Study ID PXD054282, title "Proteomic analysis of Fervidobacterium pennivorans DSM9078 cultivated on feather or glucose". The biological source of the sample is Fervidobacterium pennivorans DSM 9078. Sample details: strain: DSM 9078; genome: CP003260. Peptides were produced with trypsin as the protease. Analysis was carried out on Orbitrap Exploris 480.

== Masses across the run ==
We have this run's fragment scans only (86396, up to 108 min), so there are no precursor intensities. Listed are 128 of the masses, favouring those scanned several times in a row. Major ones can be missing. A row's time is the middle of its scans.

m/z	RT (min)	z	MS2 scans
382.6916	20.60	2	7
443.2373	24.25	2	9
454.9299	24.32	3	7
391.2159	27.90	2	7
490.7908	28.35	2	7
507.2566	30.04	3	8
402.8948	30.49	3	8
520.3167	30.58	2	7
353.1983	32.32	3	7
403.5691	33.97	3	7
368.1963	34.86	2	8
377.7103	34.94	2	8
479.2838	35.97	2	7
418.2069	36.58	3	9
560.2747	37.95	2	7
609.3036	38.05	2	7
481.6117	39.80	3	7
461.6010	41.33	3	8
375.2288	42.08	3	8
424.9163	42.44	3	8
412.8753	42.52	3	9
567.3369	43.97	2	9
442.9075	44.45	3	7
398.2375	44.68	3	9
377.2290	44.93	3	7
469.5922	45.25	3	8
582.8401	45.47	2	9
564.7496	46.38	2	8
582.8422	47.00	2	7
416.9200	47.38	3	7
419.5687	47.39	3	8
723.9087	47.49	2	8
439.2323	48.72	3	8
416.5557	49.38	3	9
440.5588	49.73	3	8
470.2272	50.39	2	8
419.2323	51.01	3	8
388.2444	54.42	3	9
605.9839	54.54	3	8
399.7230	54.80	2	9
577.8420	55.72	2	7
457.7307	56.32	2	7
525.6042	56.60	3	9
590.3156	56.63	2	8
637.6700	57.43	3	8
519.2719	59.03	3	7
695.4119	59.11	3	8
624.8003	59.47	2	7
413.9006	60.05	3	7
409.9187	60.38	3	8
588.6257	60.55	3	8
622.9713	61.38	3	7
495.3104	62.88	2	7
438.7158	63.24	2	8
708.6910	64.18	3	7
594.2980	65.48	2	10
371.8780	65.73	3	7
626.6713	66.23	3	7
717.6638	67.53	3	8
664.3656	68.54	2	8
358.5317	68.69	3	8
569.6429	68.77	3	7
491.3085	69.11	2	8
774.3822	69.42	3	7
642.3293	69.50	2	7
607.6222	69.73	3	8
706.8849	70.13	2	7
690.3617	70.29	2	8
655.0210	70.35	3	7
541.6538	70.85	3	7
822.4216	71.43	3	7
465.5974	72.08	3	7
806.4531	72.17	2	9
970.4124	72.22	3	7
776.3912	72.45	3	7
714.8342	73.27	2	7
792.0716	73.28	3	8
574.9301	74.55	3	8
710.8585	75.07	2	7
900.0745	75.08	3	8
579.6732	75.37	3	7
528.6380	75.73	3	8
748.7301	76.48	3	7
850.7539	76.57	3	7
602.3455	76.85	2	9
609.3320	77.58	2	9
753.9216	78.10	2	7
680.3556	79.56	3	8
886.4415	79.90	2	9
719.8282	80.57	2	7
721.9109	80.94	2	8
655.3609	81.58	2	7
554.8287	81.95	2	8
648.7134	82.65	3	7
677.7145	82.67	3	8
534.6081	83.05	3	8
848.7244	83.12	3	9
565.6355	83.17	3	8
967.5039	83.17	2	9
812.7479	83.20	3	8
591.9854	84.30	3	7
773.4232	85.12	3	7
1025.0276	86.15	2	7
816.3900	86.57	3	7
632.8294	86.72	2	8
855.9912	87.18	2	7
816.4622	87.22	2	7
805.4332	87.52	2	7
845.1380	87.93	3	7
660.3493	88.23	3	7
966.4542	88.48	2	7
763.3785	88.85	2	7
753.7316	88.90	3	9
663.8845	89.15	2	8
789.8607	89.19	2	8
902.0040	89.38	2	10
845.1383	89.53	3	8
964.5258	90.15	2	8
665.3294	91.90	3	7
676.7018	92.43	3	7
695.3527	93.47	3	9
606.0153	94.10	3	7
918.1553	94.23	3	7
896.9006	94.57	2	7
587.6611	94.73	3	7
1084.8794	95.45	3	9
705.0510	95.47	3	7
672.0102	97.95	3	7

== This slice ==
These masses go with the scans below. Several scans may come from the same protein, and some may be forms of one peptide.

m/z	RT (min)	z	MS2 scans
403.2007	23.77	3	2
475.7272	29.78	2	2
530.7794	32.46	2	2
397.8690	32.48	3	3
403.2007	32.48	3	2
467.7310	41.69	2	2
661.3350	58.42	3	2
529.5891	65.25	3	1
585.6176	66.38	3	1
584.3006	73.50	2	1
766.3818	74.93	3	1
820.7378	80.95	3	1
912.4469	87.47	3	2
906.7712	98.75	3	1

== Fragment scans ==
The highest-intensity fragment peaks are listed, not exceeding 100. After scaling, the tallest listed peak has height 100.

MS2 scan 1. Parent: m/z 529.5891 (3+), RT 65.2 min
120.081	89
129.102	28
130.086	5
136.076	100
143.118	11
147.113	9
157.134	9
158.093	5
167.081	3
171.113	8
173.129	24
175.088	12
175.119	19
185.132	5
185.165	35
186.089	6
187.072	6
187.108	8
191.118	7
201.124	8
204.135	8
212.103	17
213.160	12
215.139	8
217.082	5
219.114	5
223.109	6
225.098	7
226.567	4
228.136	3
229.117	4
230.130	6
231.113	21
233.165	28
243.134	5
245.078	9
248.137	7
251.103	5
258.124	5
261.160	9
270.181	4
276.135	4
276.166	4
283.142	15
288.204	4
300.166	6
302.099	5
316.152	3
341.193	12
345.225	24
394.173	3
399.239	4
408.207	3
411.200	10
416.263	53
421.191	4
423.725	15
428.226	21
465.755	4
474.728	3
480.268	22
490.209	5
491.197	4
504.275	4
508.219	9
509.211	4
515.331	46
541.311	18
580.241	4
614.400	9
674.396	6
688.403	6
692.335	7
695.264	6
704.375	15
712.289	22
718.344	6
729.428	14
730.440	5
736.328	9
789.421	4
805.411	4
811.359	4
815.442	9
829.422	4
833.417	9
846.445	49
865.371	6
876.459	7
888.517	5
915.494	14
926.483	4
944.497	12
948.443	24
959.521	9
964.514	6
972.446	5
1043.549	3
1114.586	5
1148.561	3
Fragment matches:
147.113: y1
204.135: y2
341.193: y3
428.226: y4
541.311: y5
704.375: y6
833.417: y7
948.443: y8
474.728: y8^2
1148.561: y10
276.135: b2
129.102: y1-H2O
130.086: y1-NH3
187.108: y2-NH3
408.207: y7-H2O^2
258.124: b2-H2O
421.191: b3-H2O
508.219: b4-H2O
736.328: b6-H2O
865.371: b7-H2O
248.137: a2
411.200: a3
316.152: int SID
120.081: immonium F
136.076: immonium Y
Candidates:
  QFYSIDEYLSHGK - near certain, 99%

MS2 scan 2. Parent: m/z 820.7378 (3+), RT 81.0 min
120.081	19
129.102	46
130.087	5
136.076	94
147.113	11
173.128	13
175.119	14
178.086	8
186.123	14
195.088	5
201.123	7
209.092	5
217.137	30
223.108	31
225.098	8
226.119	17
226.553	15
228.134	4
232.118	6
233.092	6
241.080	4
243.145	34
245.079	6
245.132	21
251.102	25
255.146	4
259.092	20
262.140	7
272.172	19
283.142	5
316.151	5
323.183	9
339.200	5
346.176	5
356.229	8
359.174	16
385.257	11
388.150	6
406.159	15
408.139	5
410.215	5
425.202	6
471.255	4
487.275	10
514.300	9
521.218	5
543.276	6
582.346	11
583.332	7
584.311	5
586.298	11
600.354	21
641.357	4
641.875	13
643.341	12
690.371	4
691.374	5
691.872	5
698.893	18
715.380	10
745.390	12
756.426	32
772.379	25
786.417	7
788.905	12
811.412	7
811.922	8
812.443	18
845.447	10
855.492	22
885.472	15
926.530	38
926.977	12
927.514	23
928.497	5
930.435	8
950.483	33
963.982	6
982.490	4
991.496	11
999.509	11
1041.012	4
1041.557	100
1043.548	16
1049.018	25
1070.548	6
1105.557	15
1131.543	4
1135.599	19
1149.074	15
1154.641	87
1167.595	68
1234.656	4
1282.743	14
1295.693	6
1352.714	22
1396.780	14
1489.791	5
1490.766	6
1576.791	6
Fragment matches:
175.119: y1
586.298: y4
772.379: y5
885.472: y6
999.509: y7
1070.548: y8
1167.595: y9
584.311: y9^2
1295.693: y10
1352.714: y11
1489.791: y12
745.390: y12^2
1576.791: y13
788.905: y13^2
845.447: y14^2
926.977: y15^2
991.496: y16^2
1049.018: y17^2
1105.557: y18^2
1149.074: y19^2
251.102: b2
982.490: y7-NH3
233.092: b2-H2O
346.176: b3-H2O
223.108: a2
283.142: int PAN
316.151: int SID
323.183: int HGK
408.139: int DEY
410.215: int SHGK
120.081: immonium F
136.076: immonium Y
Candidates:
  YSIDEYLSHGKPANIWYFTR - near certain, 99%

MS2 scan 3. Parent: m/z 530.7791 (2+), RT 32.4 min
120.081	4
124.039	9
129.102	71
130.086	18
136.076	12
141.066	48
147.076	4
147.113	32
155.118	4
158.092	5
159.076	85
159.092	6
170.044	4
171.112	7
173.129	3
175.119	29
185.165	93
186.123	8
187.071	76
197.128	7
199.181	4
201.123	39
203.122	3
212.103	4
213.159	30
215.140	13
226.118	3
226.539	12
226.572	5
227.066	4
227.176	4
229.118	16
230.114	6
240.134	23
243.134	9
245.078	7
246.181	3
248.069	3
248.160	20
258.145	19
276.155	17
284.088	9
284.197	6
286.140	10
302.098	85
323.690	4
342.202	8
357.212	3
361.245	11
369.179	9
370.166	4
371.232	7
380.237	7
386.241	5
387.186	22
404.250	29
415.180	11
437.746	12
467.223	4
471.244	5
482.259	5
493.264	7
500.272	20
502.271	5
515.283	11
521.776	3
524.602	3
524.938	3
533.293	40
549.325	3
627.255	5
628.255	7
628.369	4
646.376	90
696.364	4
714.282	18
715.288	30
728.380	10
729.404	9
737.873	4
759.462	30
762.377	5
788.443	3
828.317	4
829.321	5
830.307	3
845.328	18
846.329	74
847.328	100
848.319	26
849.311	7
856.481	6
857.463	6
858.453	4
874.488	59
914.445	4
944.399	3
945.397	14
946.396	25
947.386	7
Fragment matches:
147.113: y1
276.155: y2
404.250: y3
533.293: y4
646.376: y5
323.690: y5^2
759.462: y6
380.237: y6^2
874.488: y7
437.746: y7^2
502.271: y8^2
187.071: b2
302.098: b3
415.180: b4
914.445: b8
129.102: y1-H2O
130.086: y1-NH3
258.145: y2-H2O
386.241: y3-H2O
515.283: y4-H2O
628.369: y5-H2O
371.232: y6-H2O^2
856.481: y7-H2O
857.463: y7-NH3
493.264: y8-H2O^2
284.088: b3-H2O
159.076: a2
387.186: a4
521.776: precursor-H2O^2
342.202: int DIL
471.244: int EDIL
500.272: int LEKE
Candidates:
  GEDILEKEK - near certain, 99%

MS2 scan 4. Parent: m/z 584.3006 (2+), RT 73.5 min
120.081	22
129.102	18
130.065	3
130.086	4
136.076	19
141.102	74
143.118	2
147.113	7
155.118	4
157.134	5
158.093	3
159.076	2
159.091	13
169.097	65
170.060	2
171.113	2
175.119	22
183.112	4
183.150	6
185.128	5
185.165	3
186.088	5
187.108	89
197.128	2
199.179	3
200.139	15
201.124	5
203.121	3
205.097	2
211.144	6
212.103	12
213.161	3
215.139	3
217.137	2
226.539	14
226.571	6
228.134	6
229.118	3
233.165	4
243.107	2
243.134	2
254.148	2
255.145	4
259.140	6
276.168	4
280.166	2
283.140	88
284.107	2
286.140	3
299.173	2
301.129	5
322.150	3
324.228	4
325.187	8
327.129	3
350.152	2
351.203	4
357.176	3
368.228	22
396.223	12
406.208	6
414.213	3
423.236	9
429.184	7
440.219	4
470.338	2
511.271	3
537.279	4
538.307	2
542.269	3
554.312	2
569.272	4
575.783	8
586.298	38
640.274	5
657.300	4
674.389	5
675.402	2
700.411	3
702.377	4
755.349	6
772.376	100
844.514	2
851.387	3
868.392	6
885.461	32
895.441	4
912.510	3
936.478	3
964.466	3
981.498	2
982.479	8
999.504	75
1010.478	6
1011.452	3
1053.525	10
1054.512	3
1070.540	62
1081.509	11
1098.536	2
Against scan 2, this peptide measures about 1292.60 Da lighter. Recurring here: scan 2's y1, y4, y5, y6, y7 and y8.
Fragment matches:
175.119: y1
276.168: y2
423.236: y3
586.298: y4
772.376: y5
885.461: y6
999.504: y7
1070.540: y8
169.097: b2
283.140: b3
396.223: b4
158.093: y1-NH3
259.140: y2-NH3
406.208: y3-NH3
569.272: y4-NH3
755.349: y5-NH3
981.498: y7-H2O
982.479: y7-NH3
141.102: a2
255.145: a3
368.228: a4
575.783: precursor-NH3^2
186.088: int AN
200.139: int NI-CO
228.134: int NI
299.173: int ANI
350.152: int WY
414.213: int NIW
120.081: immonium F
136.076: immonium Y
159.091: immonium W
Candidates:
  PANIWYFTR - near certain, 99%

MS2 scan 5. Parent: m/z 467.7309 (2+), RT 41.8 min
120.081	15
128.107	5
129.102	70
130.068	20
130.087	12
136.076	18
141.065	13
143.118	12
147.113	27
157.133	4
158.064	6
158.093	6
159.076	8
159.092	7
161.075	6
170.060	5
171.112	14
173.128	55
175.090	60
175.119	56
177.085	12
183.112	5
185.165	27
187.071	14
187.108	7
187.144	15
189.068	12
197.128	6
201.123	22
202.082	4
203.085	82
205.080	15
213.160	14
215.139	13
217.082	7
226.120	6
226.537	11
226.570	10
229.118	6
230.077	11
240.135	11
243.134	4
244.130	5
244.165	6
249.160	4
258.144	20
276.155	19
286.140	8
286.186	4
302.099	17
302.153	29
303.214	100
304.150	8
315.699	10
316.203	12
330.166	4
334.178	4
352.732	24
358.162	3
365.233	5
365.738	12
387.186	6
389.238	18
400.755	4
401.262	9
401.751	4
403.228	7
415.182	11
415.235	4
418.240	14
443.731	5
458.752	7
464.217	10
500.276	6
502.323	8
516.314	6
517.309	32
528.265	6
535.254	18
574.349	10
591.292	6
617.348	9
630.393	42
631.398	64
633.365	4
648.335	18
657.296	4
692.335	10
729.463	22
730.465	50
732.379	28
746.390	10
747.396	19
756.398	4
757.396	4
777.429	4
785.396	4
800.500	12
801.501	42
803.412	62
Fragment matches:
147.113: y1
276.155: y2
389.238: y3
502.323: y4
617.348: y5
746.390: y6
803.412: y7
189.068: b2
129.102: y1-H2O
130.087: y1-NH3
258.144: y2-H2O
785.396: y7-H2O
161.075: a2
Candidates:
  MGEDILEK - very likely, 90%

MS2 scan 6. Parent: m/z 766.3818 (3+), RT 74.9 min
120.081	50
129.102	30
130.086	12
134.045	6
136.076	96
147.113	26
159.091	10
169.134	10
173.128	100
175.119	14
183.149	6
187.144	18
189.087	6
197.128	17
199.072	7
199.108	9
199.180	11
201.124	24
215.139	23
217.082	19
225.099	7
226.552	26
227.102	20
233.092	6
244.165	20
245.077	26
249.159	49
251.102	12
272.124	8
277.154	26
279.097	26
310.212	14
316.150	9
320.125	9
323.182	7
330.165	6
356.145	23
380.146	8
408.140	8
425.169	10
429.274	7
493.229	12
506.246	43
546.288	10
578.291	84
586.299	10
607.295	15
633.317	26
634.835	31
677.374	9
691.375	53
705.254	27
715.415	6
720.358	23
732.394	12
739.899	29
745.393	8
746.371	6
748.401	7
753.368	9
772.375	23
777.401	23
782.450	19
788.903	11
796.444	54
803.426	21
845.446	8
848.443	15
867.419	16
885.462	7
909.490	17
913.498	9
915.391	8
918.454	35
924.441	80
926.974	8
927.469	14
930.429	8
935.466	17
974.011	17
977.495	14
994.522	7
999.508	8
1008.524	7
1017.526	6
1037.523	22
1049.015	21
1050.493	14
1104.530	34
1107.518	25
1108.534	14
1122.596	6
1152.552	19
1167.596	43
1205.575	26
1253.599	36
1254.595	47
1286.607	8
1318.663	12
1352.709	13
Against scan 2, the neutral mass is about 163.07 Da lighter. Shared peaks include scan 2's y7, y9, y11, y12^2, y13^2, y14^2, y15^2 and y17^2.
Fragment matches:
175.119: y1
586.299: y4
772.375: y5
885.462: y6
999.508: y7
1167.596: y9
1352.709: y11
745.393: y12^2
788.903: y13^2
845.446: y14^2
926.974: y15^2
1049.015: y17^2
201.124: b2
316.150: b3
173.128: a2
323.182: int HGK
408.140: int DEY
493.229: int EYLS
120.081: immonium F
136.076: immonium Y
159.091: immonium W
927.469: y15^2 13C
Candidates:
  SIDEYLSHGKPANIWYFTR - near certain, 99%

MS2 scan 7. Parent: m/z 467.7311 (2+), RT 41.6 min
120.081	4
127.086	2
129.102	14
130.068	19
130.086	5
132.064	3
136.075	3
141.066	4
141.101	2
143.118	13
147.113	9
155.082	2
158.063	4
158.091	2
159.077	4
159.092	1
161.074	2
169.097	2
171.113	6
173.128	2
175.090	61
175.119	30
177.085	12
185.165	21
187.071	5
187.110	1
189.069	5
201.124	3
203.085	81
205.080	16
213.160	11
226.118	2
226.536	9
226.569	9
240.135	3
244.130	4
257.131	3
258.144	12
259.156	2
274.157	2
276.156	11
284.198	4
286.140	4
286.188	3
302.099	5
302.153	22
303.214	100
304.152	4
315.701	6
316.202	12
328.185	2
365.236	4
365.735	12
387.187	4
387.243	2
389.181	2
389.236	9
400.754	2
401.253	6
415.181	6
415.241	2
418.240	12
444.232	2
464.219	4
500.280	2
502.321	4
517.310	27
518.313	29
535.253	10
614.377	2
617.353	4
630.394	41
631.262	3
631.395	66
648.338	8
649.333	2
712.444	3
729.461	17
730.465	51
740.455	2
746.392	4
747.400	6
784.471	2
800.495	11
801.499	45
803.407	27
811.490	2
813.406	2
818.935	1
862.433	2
The same precursor as scan 5 and at about the same time. Recurring here: scan 5's b2, y1, y2, y3, y4, y5, y6 and y7.
Fragment matches:
147.113: y1
276.156: y2
389.236: y3
502.321: y4
617.353: y5
746.392: y6
803.407: y7
189.069: b2
129.102: y1-H2O
130.086: y1-NH3
258.144: y2-H2O
161.074: a2
Candidates:
  MGEDILEK - very likely, 90%

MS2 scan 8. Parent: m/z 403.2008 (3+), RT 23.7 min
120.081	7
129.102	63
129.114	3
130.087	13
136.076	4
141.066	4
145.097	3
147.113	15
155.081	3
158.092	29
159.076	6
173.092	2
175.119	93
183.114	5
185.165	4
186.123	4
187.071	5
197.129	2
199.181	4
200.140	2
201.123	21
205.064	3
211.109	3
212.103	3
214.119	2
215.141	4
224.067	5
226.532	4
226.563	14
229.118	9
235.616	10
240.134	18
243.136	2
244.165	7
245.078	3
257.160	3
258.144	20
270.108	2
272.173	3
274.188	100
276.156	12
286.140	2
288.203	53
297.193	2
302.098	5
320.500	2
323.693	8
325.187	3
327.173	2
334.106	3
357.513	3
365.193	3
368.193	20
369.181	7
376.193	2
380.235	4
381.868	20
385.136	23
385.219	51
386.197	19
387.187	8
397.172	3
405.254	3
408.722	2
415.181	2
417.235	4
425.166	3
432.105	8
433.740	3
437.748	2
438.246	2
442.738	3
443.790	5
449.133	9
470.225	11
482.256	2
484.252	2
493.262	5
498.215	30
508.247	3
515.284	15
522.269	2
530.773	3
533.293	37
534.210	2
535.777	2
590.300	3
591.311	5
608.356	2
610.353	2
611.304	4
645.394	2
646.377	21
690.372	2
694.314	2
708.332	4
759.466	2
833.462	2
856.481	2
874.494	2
Relative to scan 3, the neutral mass is about 147.04 Da heavier. Shared peaks include scan 3's y2, y4, y5, y5^2, y6, y6^2, y7 and y7^2. Moved by the same mass: scan 3's b2 to 334.106 (b3 here), b3 to 449.133 (b4 here).
Fragment matches:
147.113: y1
276.156: y2
533.293: y4
646.377: y5
323.693: y5^2
759.466: y6
380.235: y6^2
874.494: y7
437.748: y7^2
530.773: y9^2
205.064: b2
334.106: b3
449.133: b4
129.102: y1-H2O
130.087: y1-NH3
258.144: y2-H2O
515.284: y4-H2O
856.481: y7-H2O
493.262: y8-H2O^2
522.269: y9-NH3^2
141.066: b2-CH4SO
270.108: b3-CH4SO
385.136: b4-CH4SO
611.304: b6-CH4SO
381.868: precursor-CH4SO^3
438.246: y7^2 13C
Candidates:
  M[+15.9949]GEDILEKEK - near certain, 99%

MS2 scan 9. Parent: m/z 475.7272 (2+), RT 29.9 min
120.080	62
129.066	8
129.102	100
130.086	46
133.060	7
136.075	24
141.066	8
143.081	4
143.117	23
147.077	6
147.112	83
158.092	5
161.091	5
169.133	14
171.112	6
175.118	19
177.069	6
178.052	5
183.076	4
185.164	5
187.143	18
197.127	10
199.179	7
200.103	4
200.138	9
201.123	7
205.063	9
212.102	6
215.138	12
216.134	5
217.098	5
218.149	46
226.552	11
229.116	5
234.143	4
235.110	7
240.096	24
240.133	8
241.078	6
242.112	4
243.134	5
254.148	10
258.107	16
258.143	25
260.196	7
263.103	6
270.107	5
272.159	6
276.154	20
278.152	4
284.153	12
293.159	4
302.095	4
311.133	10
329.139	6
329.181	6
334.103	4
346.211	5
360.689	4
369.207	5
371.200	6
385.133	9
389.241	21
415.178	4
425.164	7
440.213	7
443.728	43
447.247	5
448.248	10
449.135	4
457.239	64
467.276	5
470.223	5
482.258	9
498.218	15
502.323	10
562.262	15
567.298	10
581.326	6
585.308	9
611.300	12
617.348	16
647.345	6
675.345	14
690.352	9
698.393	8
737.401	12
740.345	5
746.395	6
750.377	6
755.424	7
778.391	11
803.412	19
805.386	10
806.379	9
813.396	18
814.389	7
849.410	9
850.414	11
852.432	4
Compared with scan 7, this peptide measures about 15.99 Da heavier. Recurring here: that scan's y1, y2, y3, y4, y5, y6 and y7. Shifted by that mass: that scan's b2 to 205.063.
Fragment matches:
147.112: y1
276.154: y2
389.241: y3
502.323: y4
617.348: y5
746.395: y6
803.412: y7
205.063: b2
334.103: b3
449.135: b4
129.102: y1-H2O
130.086: y1-NH3
258.143: y2-H2O
141.066: b2-CH4SO
270.107: b3-CH4SO
385.133: b4-CH4SO
498.218: b5-CH4SO
611.300: b6-CH4SO
740.345: b7-CH4SO
177.069: a2
443.728: precursor-CH4SO^2
302.095: int GED
415.178: int GEDI
Candidates:
  M[+15.9949]GEDILEK - near certain, 99%

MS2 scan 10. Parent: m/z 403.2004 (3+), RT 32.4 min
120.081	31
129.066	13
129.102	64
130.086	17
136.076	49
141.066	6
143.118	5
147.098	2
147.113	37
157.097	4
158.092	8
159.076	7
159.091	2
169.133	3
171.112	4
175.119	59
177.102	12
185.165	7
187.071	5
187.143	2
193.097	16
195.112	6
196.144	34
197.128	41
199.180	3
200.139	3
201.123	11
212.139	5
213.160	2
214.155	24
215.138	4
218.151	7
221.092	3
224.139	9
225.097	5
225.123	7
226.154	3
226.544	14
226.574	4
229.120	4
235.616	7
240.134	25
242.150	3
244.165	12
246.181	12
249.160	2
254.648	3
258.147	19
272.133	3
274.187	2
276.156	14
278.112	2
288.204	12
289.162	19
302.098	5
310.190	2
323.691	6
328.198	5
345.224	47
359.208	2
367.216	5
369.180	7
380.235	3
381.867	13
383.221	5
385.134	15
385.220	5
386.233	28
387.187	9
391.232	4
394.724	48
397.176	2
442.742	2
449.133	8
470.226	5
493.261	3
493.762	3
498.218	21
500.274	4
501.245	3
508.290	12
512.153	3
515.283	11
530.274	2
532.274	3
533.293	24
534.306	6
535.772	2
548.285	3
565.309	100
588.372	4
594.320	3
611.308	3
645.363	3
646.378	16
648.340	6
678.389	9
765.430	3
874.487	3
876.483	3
Same precursor as scan 8, but 9 min later. Recurring here: scan 8's b4, y1, y2, y4, y5, y5^2, y6^2 and y7.
Fragment matches:
147.113: y1
276.156: y2
533.293: y4
646.378: y5
323.691: y5^2
380.235: y6^2
874.487: y7
449.133: b4
129.102: y1-H2O
130.086: y1-NH3
258.147: y2-H2O
515.283: y4-H2O
493.261: y8-H2O^2
141.066: b2-CH4SO
385.134: b4-CH4SO
498.218: b5-CH4SO
381.867: precursor-CH4SO^3
493.762: y8-H2O^2 13C
Candidates:
  M[+15.9949]GEDILEKEK - near certain, 99%
Looks chimeric with: QIGYGIR (2+, m/z 403.73): y1 175.119, b2 242.150, y2 288.204, y3 345.224, y4 508.290, y5 565.309, y6 678.389

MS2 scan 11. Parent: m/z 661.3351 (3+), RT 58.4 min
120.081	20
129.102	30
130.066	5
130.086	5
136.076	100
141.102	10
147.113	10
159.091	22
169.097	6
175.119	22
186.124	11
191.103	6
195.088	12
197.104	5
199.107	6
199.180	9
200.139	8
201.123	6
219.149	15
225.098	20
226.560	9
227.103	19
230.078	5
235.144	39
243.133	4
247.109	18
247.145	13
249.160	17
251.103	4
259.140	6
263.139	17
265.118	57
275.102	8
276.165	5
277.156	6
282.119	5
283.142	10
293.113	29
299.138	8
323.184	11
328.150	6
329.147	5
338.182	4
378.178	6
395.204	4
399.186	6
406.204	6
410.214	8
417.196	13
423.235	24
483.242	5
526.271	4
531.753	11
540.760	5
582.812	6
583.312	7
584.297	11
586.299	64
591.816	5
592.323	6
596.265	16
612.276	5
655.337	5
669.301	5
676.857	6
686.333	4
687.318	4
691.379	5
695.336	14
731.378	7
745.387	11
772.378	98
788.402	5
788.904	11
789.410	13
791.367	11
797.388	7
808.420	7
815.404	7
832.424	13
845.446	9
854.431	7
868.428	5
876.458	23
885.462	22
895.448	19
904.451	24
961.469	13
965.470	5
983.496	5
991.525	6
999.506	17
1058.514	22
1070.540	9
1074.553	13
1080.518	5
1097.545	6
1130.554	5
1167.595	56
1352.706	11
Compared with scan 6, the neutral mass is about 315.14 Da lighter. Shared peaks include scan 6's y5, y6, y7, y9, y11, y12^2, y13^2 and y14^2.
Fragment matches:
175.119: y1
276.165: y2
423.235: y3
586.299: y4
772.378: y5
885.462: y6
999.506: y7
1070.540: y8
1167.595: y9
584.297: y9^2
1352.706: y11
676.857: y11^2
745.387: y12^2
788.904: y13^2
526.271: y13^3
845.446: y14^2
293.113: b2
687.318: b6
815.404: b7
983.496: b9
1097.545: b10
904.451: b15^2
259.140: y2-NH3
378.178: y5-NH3^2
868.428: y6-NH3
275.102: b2-H2O
612.276: b5-H2O
669.301: b6-H2O
797.388: b7-H2O
483.242: b9-H2O^2
1080.518: b10-NH3
540.760: b10-NH3^2
265.118: a2
655.337: precursor-H2O^3
141.102: int PA-CO
169.097: int PA
186.124: int GK
195.088: int HG
197.104: int SH-CO
201.123: int LS
225.098: int SH
249.160: int YL-CO
277.156: int YL
282.119: int SHG
283.142: int PAN
323.184: int HGK
338.182: int LSH
395.204: int LSHG
410.214: int SHGK
120.081: immonium F
136.076: immonium Y
159.091: immonium W
789.410: y13^2 13C
Candidates:
  EYLSHGKPANIWYFTR - near certain, 99%

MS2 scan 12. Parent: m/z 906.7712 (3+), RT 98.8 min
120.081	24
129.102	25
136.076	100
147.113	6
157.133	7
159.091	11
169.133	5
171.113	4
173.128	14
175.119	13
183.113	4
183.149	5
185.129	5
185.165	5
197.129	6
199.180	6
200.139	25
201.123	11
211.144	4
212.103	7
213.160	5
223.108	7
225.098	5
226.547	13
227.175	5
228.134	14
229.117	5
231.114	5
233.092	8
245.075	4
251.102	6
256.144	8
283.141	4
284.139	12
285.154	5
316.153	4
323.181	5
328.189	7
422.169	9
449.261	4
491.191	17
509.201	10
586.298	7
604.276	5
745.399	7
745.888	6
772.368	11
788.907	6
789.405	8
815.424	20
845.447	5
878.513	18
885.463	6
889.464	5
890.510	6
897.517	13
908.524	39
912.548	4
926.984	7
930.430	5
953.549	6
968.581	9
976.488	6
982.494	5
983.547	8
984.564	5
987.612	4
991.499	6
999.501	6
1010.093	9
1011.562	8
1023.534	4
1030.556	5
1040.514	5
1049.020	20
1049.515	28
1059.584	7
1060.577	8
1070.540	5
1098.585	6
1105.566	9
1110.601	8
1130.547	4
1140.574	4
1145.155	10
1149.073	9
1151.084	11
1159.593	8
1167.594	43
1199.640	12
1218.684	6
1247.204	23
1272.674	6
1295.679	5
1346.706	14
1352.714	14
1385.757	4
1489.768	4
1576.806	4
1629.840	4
Compared with scan 2, this peptide measures about 258.10 Da heavier. Recurring here: scan 2's y13, y13^2, y14^2, y15^2, y16^2, y17^2, y18^2 and y19^2. Moved by the same mass: scan 2's b2 to 509.201 (b4 here).
Fragment matches:
175.119: y1
586.298: y4
772.368: y5
885.463: y6
999.501: y7
1070.540: y8
1167.594: y9
1295.679: y10
1352.714: y11
1489.768: y12
745.399: y12^2
1576.806: y13
788.907: y13^2
845.447: y14^2
926.984: y15^2
991.499: y16^2
1049.020: y17^2
1105.566: y18^2
1149.073: y19^2
422.169: b3
509.201: b4
982.494: y7-NH3
1040.514: y17-NH3^2
1140.574: y19-NH3^2
491.191: b4-H2O
604.276: b5-H2O
231.114: a2
283.141: int PAN
323.181: int HGK
120.081: immonium F
136.076: immonium Y
159.091: immonium W
789.405: y13^2 13C
1049.515: y17^2 13C
Candidates:
  [-17.0265]-QFYSIDEYLSHGKPANIWYFTR - near certain, 99%

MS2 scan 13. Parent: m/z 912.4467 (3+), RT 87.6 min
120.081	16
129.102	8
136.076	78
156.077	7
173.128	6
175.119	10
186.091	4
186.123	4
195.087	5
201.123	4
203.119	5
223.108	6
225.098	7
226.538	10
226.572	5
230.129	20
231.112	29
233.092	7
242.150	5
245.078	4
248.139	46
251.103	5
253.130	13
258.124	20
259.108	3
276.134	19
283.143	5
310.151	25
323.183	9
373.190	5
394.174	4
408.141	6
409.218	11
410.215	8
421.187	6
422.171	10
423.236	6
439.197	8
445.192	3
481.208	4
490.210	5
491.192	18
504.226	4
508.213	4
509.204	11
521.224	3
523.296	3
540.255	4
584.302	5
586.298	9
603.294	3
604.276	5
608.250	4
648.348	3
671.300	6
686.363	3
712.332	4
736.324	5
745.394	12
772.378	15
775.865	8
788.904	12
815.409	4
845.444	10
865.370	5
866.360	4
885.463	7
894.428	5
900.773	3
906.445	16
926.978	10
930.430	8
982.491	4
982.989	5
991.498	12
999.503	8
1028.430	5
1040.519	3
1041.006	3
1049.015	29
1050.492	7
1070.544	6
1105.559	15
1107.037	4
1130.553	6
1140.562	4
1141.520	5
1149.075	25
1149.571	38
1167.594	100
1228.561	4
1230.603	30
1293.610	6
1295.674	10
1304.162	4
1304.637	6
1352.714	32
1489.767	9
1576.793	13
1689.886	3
Compared with scan 12, the neutral mass is about 17.03 Da heavier. The peaks in common include that scan's y13, y13^2, y14^2, y15^2, y16^2, y17^2, y18^2 and y19^2. Shifted by that mass: that scan's b3 to 439.197.
Fragment matches:
175.119: y1
423.236: y3
586.298: y4
772.378: y5
885.463: y6
999.503: y7
1070.544: y8
1167.594: y9
584.302: y9^2
1295.674: y10
648.348: y10^2
1352.714: y11
1489.767: y12
745.394: y12^2
1576.793: y13
788.904: y13^2
1689.886: y14
845.444: y14^2
926.978: y15^2
991.498: y16^2
1049.015: y17^2
1105.559: y18^2
1149.075: y19^2
276.134: b2
439.197: b3
982.491: b17^2
203.119: y3-H2O^2
1149.571: y9-H2O
982.989: y16-NH3^2
1140.562: y19-NH3^2
258.124: b2-H2O
259.108: b2-NH3
421.187: b3-H2O
422.171: b3-NH3
508.213: b4-H2O
509.204: b4-NH3
736.324: b6-H2O
865.370: b7-H2O
866.360: b7-NH3
1028.430: b8-H2O
1141.520: b9-H2O
1228.561: b10-H2O
775.865: b13-H2O^2
248.139: a2
906.445: precursor-H2O^3
173.128: int SI-CO
186.123: int GK
195.087: int HG
201.123: int SI
223.108: int YS-CO
225.098: int SH
233.092: int YS-H2O
245.078: int DE
251.103: int YS
323.183: int HGK
408.141: int DEY
410.215: int SHGK
445.192: int SIDE
521.224: int IDEY
120.081: immonium F
136.076: immonium Y
Candidates:
  QFYSIDEYLSHGKPANIWYFTR - near certain, 99%

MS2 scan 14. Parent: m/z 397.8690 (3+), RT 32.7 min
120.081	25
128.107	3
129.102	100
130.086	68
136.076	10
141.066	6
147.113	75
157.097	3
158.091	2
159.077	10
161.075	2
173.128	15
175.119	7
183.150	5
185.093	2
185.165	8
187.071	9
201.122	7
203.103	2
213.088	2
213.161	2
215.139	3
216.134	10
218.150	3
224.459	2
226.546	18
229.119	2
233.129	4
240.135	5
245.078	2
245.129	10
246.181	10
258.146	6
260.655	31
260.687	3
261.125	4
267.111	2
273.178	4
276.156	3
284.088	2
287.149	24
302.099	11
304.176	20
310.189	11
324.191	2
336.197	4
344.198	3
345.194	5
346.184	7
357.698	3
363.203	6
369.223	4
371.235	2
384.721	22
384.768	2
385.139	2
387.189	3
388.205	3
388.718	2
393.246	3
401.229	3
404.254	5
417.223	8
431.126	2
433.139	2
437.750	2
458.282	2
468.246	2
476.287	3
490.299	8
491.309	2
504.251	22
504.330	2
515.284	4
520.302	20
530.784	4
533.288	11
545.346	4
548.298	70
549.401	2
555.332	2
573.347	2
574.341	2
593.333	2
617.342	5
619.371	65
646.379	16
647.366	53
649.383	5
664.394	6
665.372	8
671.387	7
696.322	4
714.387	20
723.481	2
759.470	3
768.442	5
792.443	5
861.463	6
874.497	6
Against scan 10, this peptide measures about 15.99 Da lighter. Shared peaks include that scan's y1, y2, y4, y5 and y7. Moved by the same mass: that scan's b4 to 433.139.
Fragment matches:
147.113: y1
276.156: y2
404.254: y3
533.288: y4
646.379: y5
759.470: y6
874.497: y7
437.750: y7^2
530.784: y9^2
433.139: b4
129.102: y1-H2O
130.086: y1-NH3
258.146: y2-H2O
515.284: y4-H2O
371.235: y6-H2O^2
161.075: a2
284.088: int GED-H2O
302.099: int GED
387.189: int EKE
Candidates:
  MGEDILEKEK - near certain, 99%
Looks chimeric with: ISKFPLSANGR (3+, m/z 397.23): y1 175.119, b2 201.122, y3 346.184, y4 417.223, b4 476.287, y5 504.251, b5 573.347, y6 617.342, y8 861.463

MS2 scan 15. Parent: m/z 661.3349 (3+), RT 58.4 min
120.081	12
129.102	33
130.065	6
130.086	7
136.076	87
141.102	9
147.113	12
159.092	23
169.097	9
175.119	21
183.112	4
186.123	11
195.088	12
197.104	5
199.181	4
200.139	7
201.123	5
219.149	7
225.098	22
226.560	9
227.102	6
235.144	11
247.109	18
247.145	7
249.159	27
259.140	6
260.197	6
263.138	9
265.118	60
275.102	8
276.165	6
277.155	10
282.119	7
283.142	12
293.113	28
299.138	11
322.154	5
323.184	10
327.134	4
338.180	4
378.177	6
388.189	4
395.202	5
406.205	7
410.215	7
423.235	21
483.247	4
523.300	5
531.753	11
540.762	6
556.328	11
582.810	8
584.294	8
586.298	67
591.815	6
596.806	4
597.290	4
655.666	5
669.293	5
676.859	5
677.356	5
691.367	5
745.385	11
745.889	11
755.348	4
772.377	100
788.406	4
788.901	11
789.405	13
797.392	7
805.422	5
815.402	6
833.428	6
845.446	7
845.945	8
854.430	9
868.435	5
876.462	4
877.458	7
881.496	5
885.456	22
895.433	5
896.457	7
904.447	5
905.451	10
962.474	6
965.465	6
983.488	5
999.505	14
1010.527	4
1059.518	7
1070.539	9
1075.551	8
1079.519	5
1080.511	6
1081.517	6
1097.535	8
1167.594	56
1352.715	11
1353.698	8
Same precursor as scan 11 and at about the same time. Shared peaks include that scan's y8, y9, y9^2, y11, y11^2, y12^2, y13^2 and y14^2.
Fragment matches:
175.119: y1
276.165: y2
423.235: y3
586.298: y4
772.377: y5
885.456: y6
999.505: y7
1070.539: y8
1167.594: y9
584.294: y9^2
1352.715: y11
676.859: y11^2
745.385: y12^2
788.901: y13^2
845.446: y14^2
293.113: b2
815.402: b7
983.488: b9
1097.535: b10
904.447: b15^2
259.140: y2-NH3
755.348: y5-NH3
378.177: y5-NH3^2
868.435: y6-NH3
275.102: b2-H2O
388.189: b3-H2O
669.293: b6-H2O
797.392: b7-H2O
895.433: b8-NH3
483.247: b9-H2O^2
1079.519: b10-H2O
1080.511: b10-NH3
540.762: b10-NH3^2
596.806: b11-H2O^2
265.118: a2
655.666: precursor-NH3^3
141.102: int PA-CO
169.097: int PA
183.112: int LS-H2O
186.123: int GK
195.088: int HG
197.104: int SH-CO
201.123: int LS
225.098: int SH
249.159: int YL-CO
277.155: int YL
282.119: int SHG
283.142: int PAN
323.184: int HGK
338.180: int LSH
395.202: int LSHG
410.215: int SHGK
120.081: immonium F
136.076: immonium Y
159.092: immonium W
677.356: y11^2 13C
745.889: y12^2 13C
789.405: y13^2 13C
845.945: y14^2 13C
1081.517: b10-NH3 13C
Candidates:
  EYLSHGKPANIWYFTR - near certain, 99%

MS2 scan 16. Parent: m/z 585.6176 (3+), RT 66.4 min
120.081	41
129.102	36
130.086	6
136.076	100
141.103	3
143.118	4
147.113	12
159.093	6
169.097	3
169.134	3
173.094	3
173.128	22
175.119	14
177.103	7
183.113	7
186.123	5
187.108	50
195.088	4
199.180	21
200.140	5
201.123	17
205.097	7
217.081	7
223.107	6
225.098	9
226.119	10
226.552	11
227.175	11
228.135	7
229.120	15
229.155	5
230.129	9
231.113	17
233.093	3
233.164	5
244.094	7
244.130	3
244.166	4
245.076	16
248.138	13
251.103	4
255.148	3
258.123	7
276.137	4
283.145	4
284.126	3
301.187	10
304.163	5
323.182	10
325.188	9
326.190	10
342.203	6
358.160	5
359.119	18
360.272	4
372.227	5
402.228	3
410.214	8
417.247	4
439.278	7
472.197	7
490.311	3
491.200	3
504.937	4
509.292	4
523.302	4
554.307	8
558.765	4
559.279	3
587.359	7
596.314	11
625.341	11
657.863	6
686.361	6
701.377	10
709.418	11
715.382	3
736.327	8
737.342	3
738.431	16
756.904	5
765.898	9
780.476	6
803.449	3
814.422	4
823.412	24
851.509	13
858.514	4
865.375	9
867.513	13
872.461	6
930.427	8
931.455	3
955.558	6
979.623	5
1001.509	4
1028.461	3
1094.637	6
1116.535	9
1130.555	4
Relative to scan 1, this peptide measures about 168.09 Da heavier. Shared peaks include that scan's b2. Shifted by that mass: that scan's y2 to 372.227 (y4 here), y4 to 596.314 (y6 here), y6 to 872.461 (y8 here), y7 to 1001.509 (y9 here), y8 to 1116.535 (y10 here).
Fragment matches:
187.108: y2
372.227: y4
509.292: y5
255.148: y5^2
596.314: y6
872.461: y8
1001.509: y9
1116.535: y10
558.765: y10^2
276.137: b2
169.097: y2-H2O
258.123: b2-H2O
736.327: b6-H2O
865.375: b7-H2O
248.138: a2
323.182: int HGK
358.160: int IDE
410.214: int SHGK
120.081: immonium F
136.076: immonium Y
Candidates:
  QFYSIDEYLSHGKPA - near certain, 99%

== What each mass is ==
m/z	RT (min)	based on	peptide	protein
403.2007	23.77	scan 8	M[+15.9949]GEDILEKEK	Aspartate carbamoyltransferase (H9UA76)
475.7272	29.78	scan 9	M[+15.9949]GEDILEK	Aspartate carbamoyltransferase (H9UA76)
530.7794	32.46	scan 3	GEDILEKEK	Aspartate carbamoyltransferase (H9UA76)
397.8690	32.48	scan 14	MGEDILEKEK	Aspartate carbamoyltransferase (H9UA76)
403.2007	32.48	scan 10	M[+15.9949]GEDILEKEK	Aspartate carbamoyltransferase (H9UA76)
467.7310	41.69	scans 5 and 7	MGEDILEK	Aspartate carbamoyltransferase (H9UA76)
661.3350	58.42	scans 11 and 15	EYLSHGKPANIWYFTR	Aspartate carbamoyltransferase (H9UA76)
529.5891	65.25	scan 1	QFYSIDEYLSHGK	Aspartate carbamoyltransferase (H9UA76)
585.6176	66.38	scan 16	QFYSIDEYLSHGKPA	Aspartate carbamoyltransferase (H9UA76)
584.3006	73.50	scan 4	PANIWYFTR	Aspartate carbamoyltransferase (H9UA76)
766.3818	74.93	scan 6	SIDEYLSHGKPANIWYFTR	Aspartate carbamoyltransferase (H9UA76)
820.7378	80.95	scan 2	YSIDEYLSHGKPANIWYFTR	Aspartate carbamoyltransferase (H9UA76)
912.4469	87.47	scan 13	QFYSIDEYLSHGKPANIWYFTR	Aspartate carbamoyltransferase (H9UA76)
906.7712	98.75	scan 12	[-17.0265]-QFYSIDEYLSHGKPANIWYFTR	Aspartate carbamoyltransferase (H9UA76)

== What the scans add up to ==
- Scans 1, 2, 3, 4, 5, 6, 7, 8, 9, 10, 11, 12, 13, 14, 15 and 16: 10 peptides of Aspartate carbamoyltransferase (Ferpe_0278, H9UA76). These scans cover residues 229-250 and 256-265 of its 522 residues.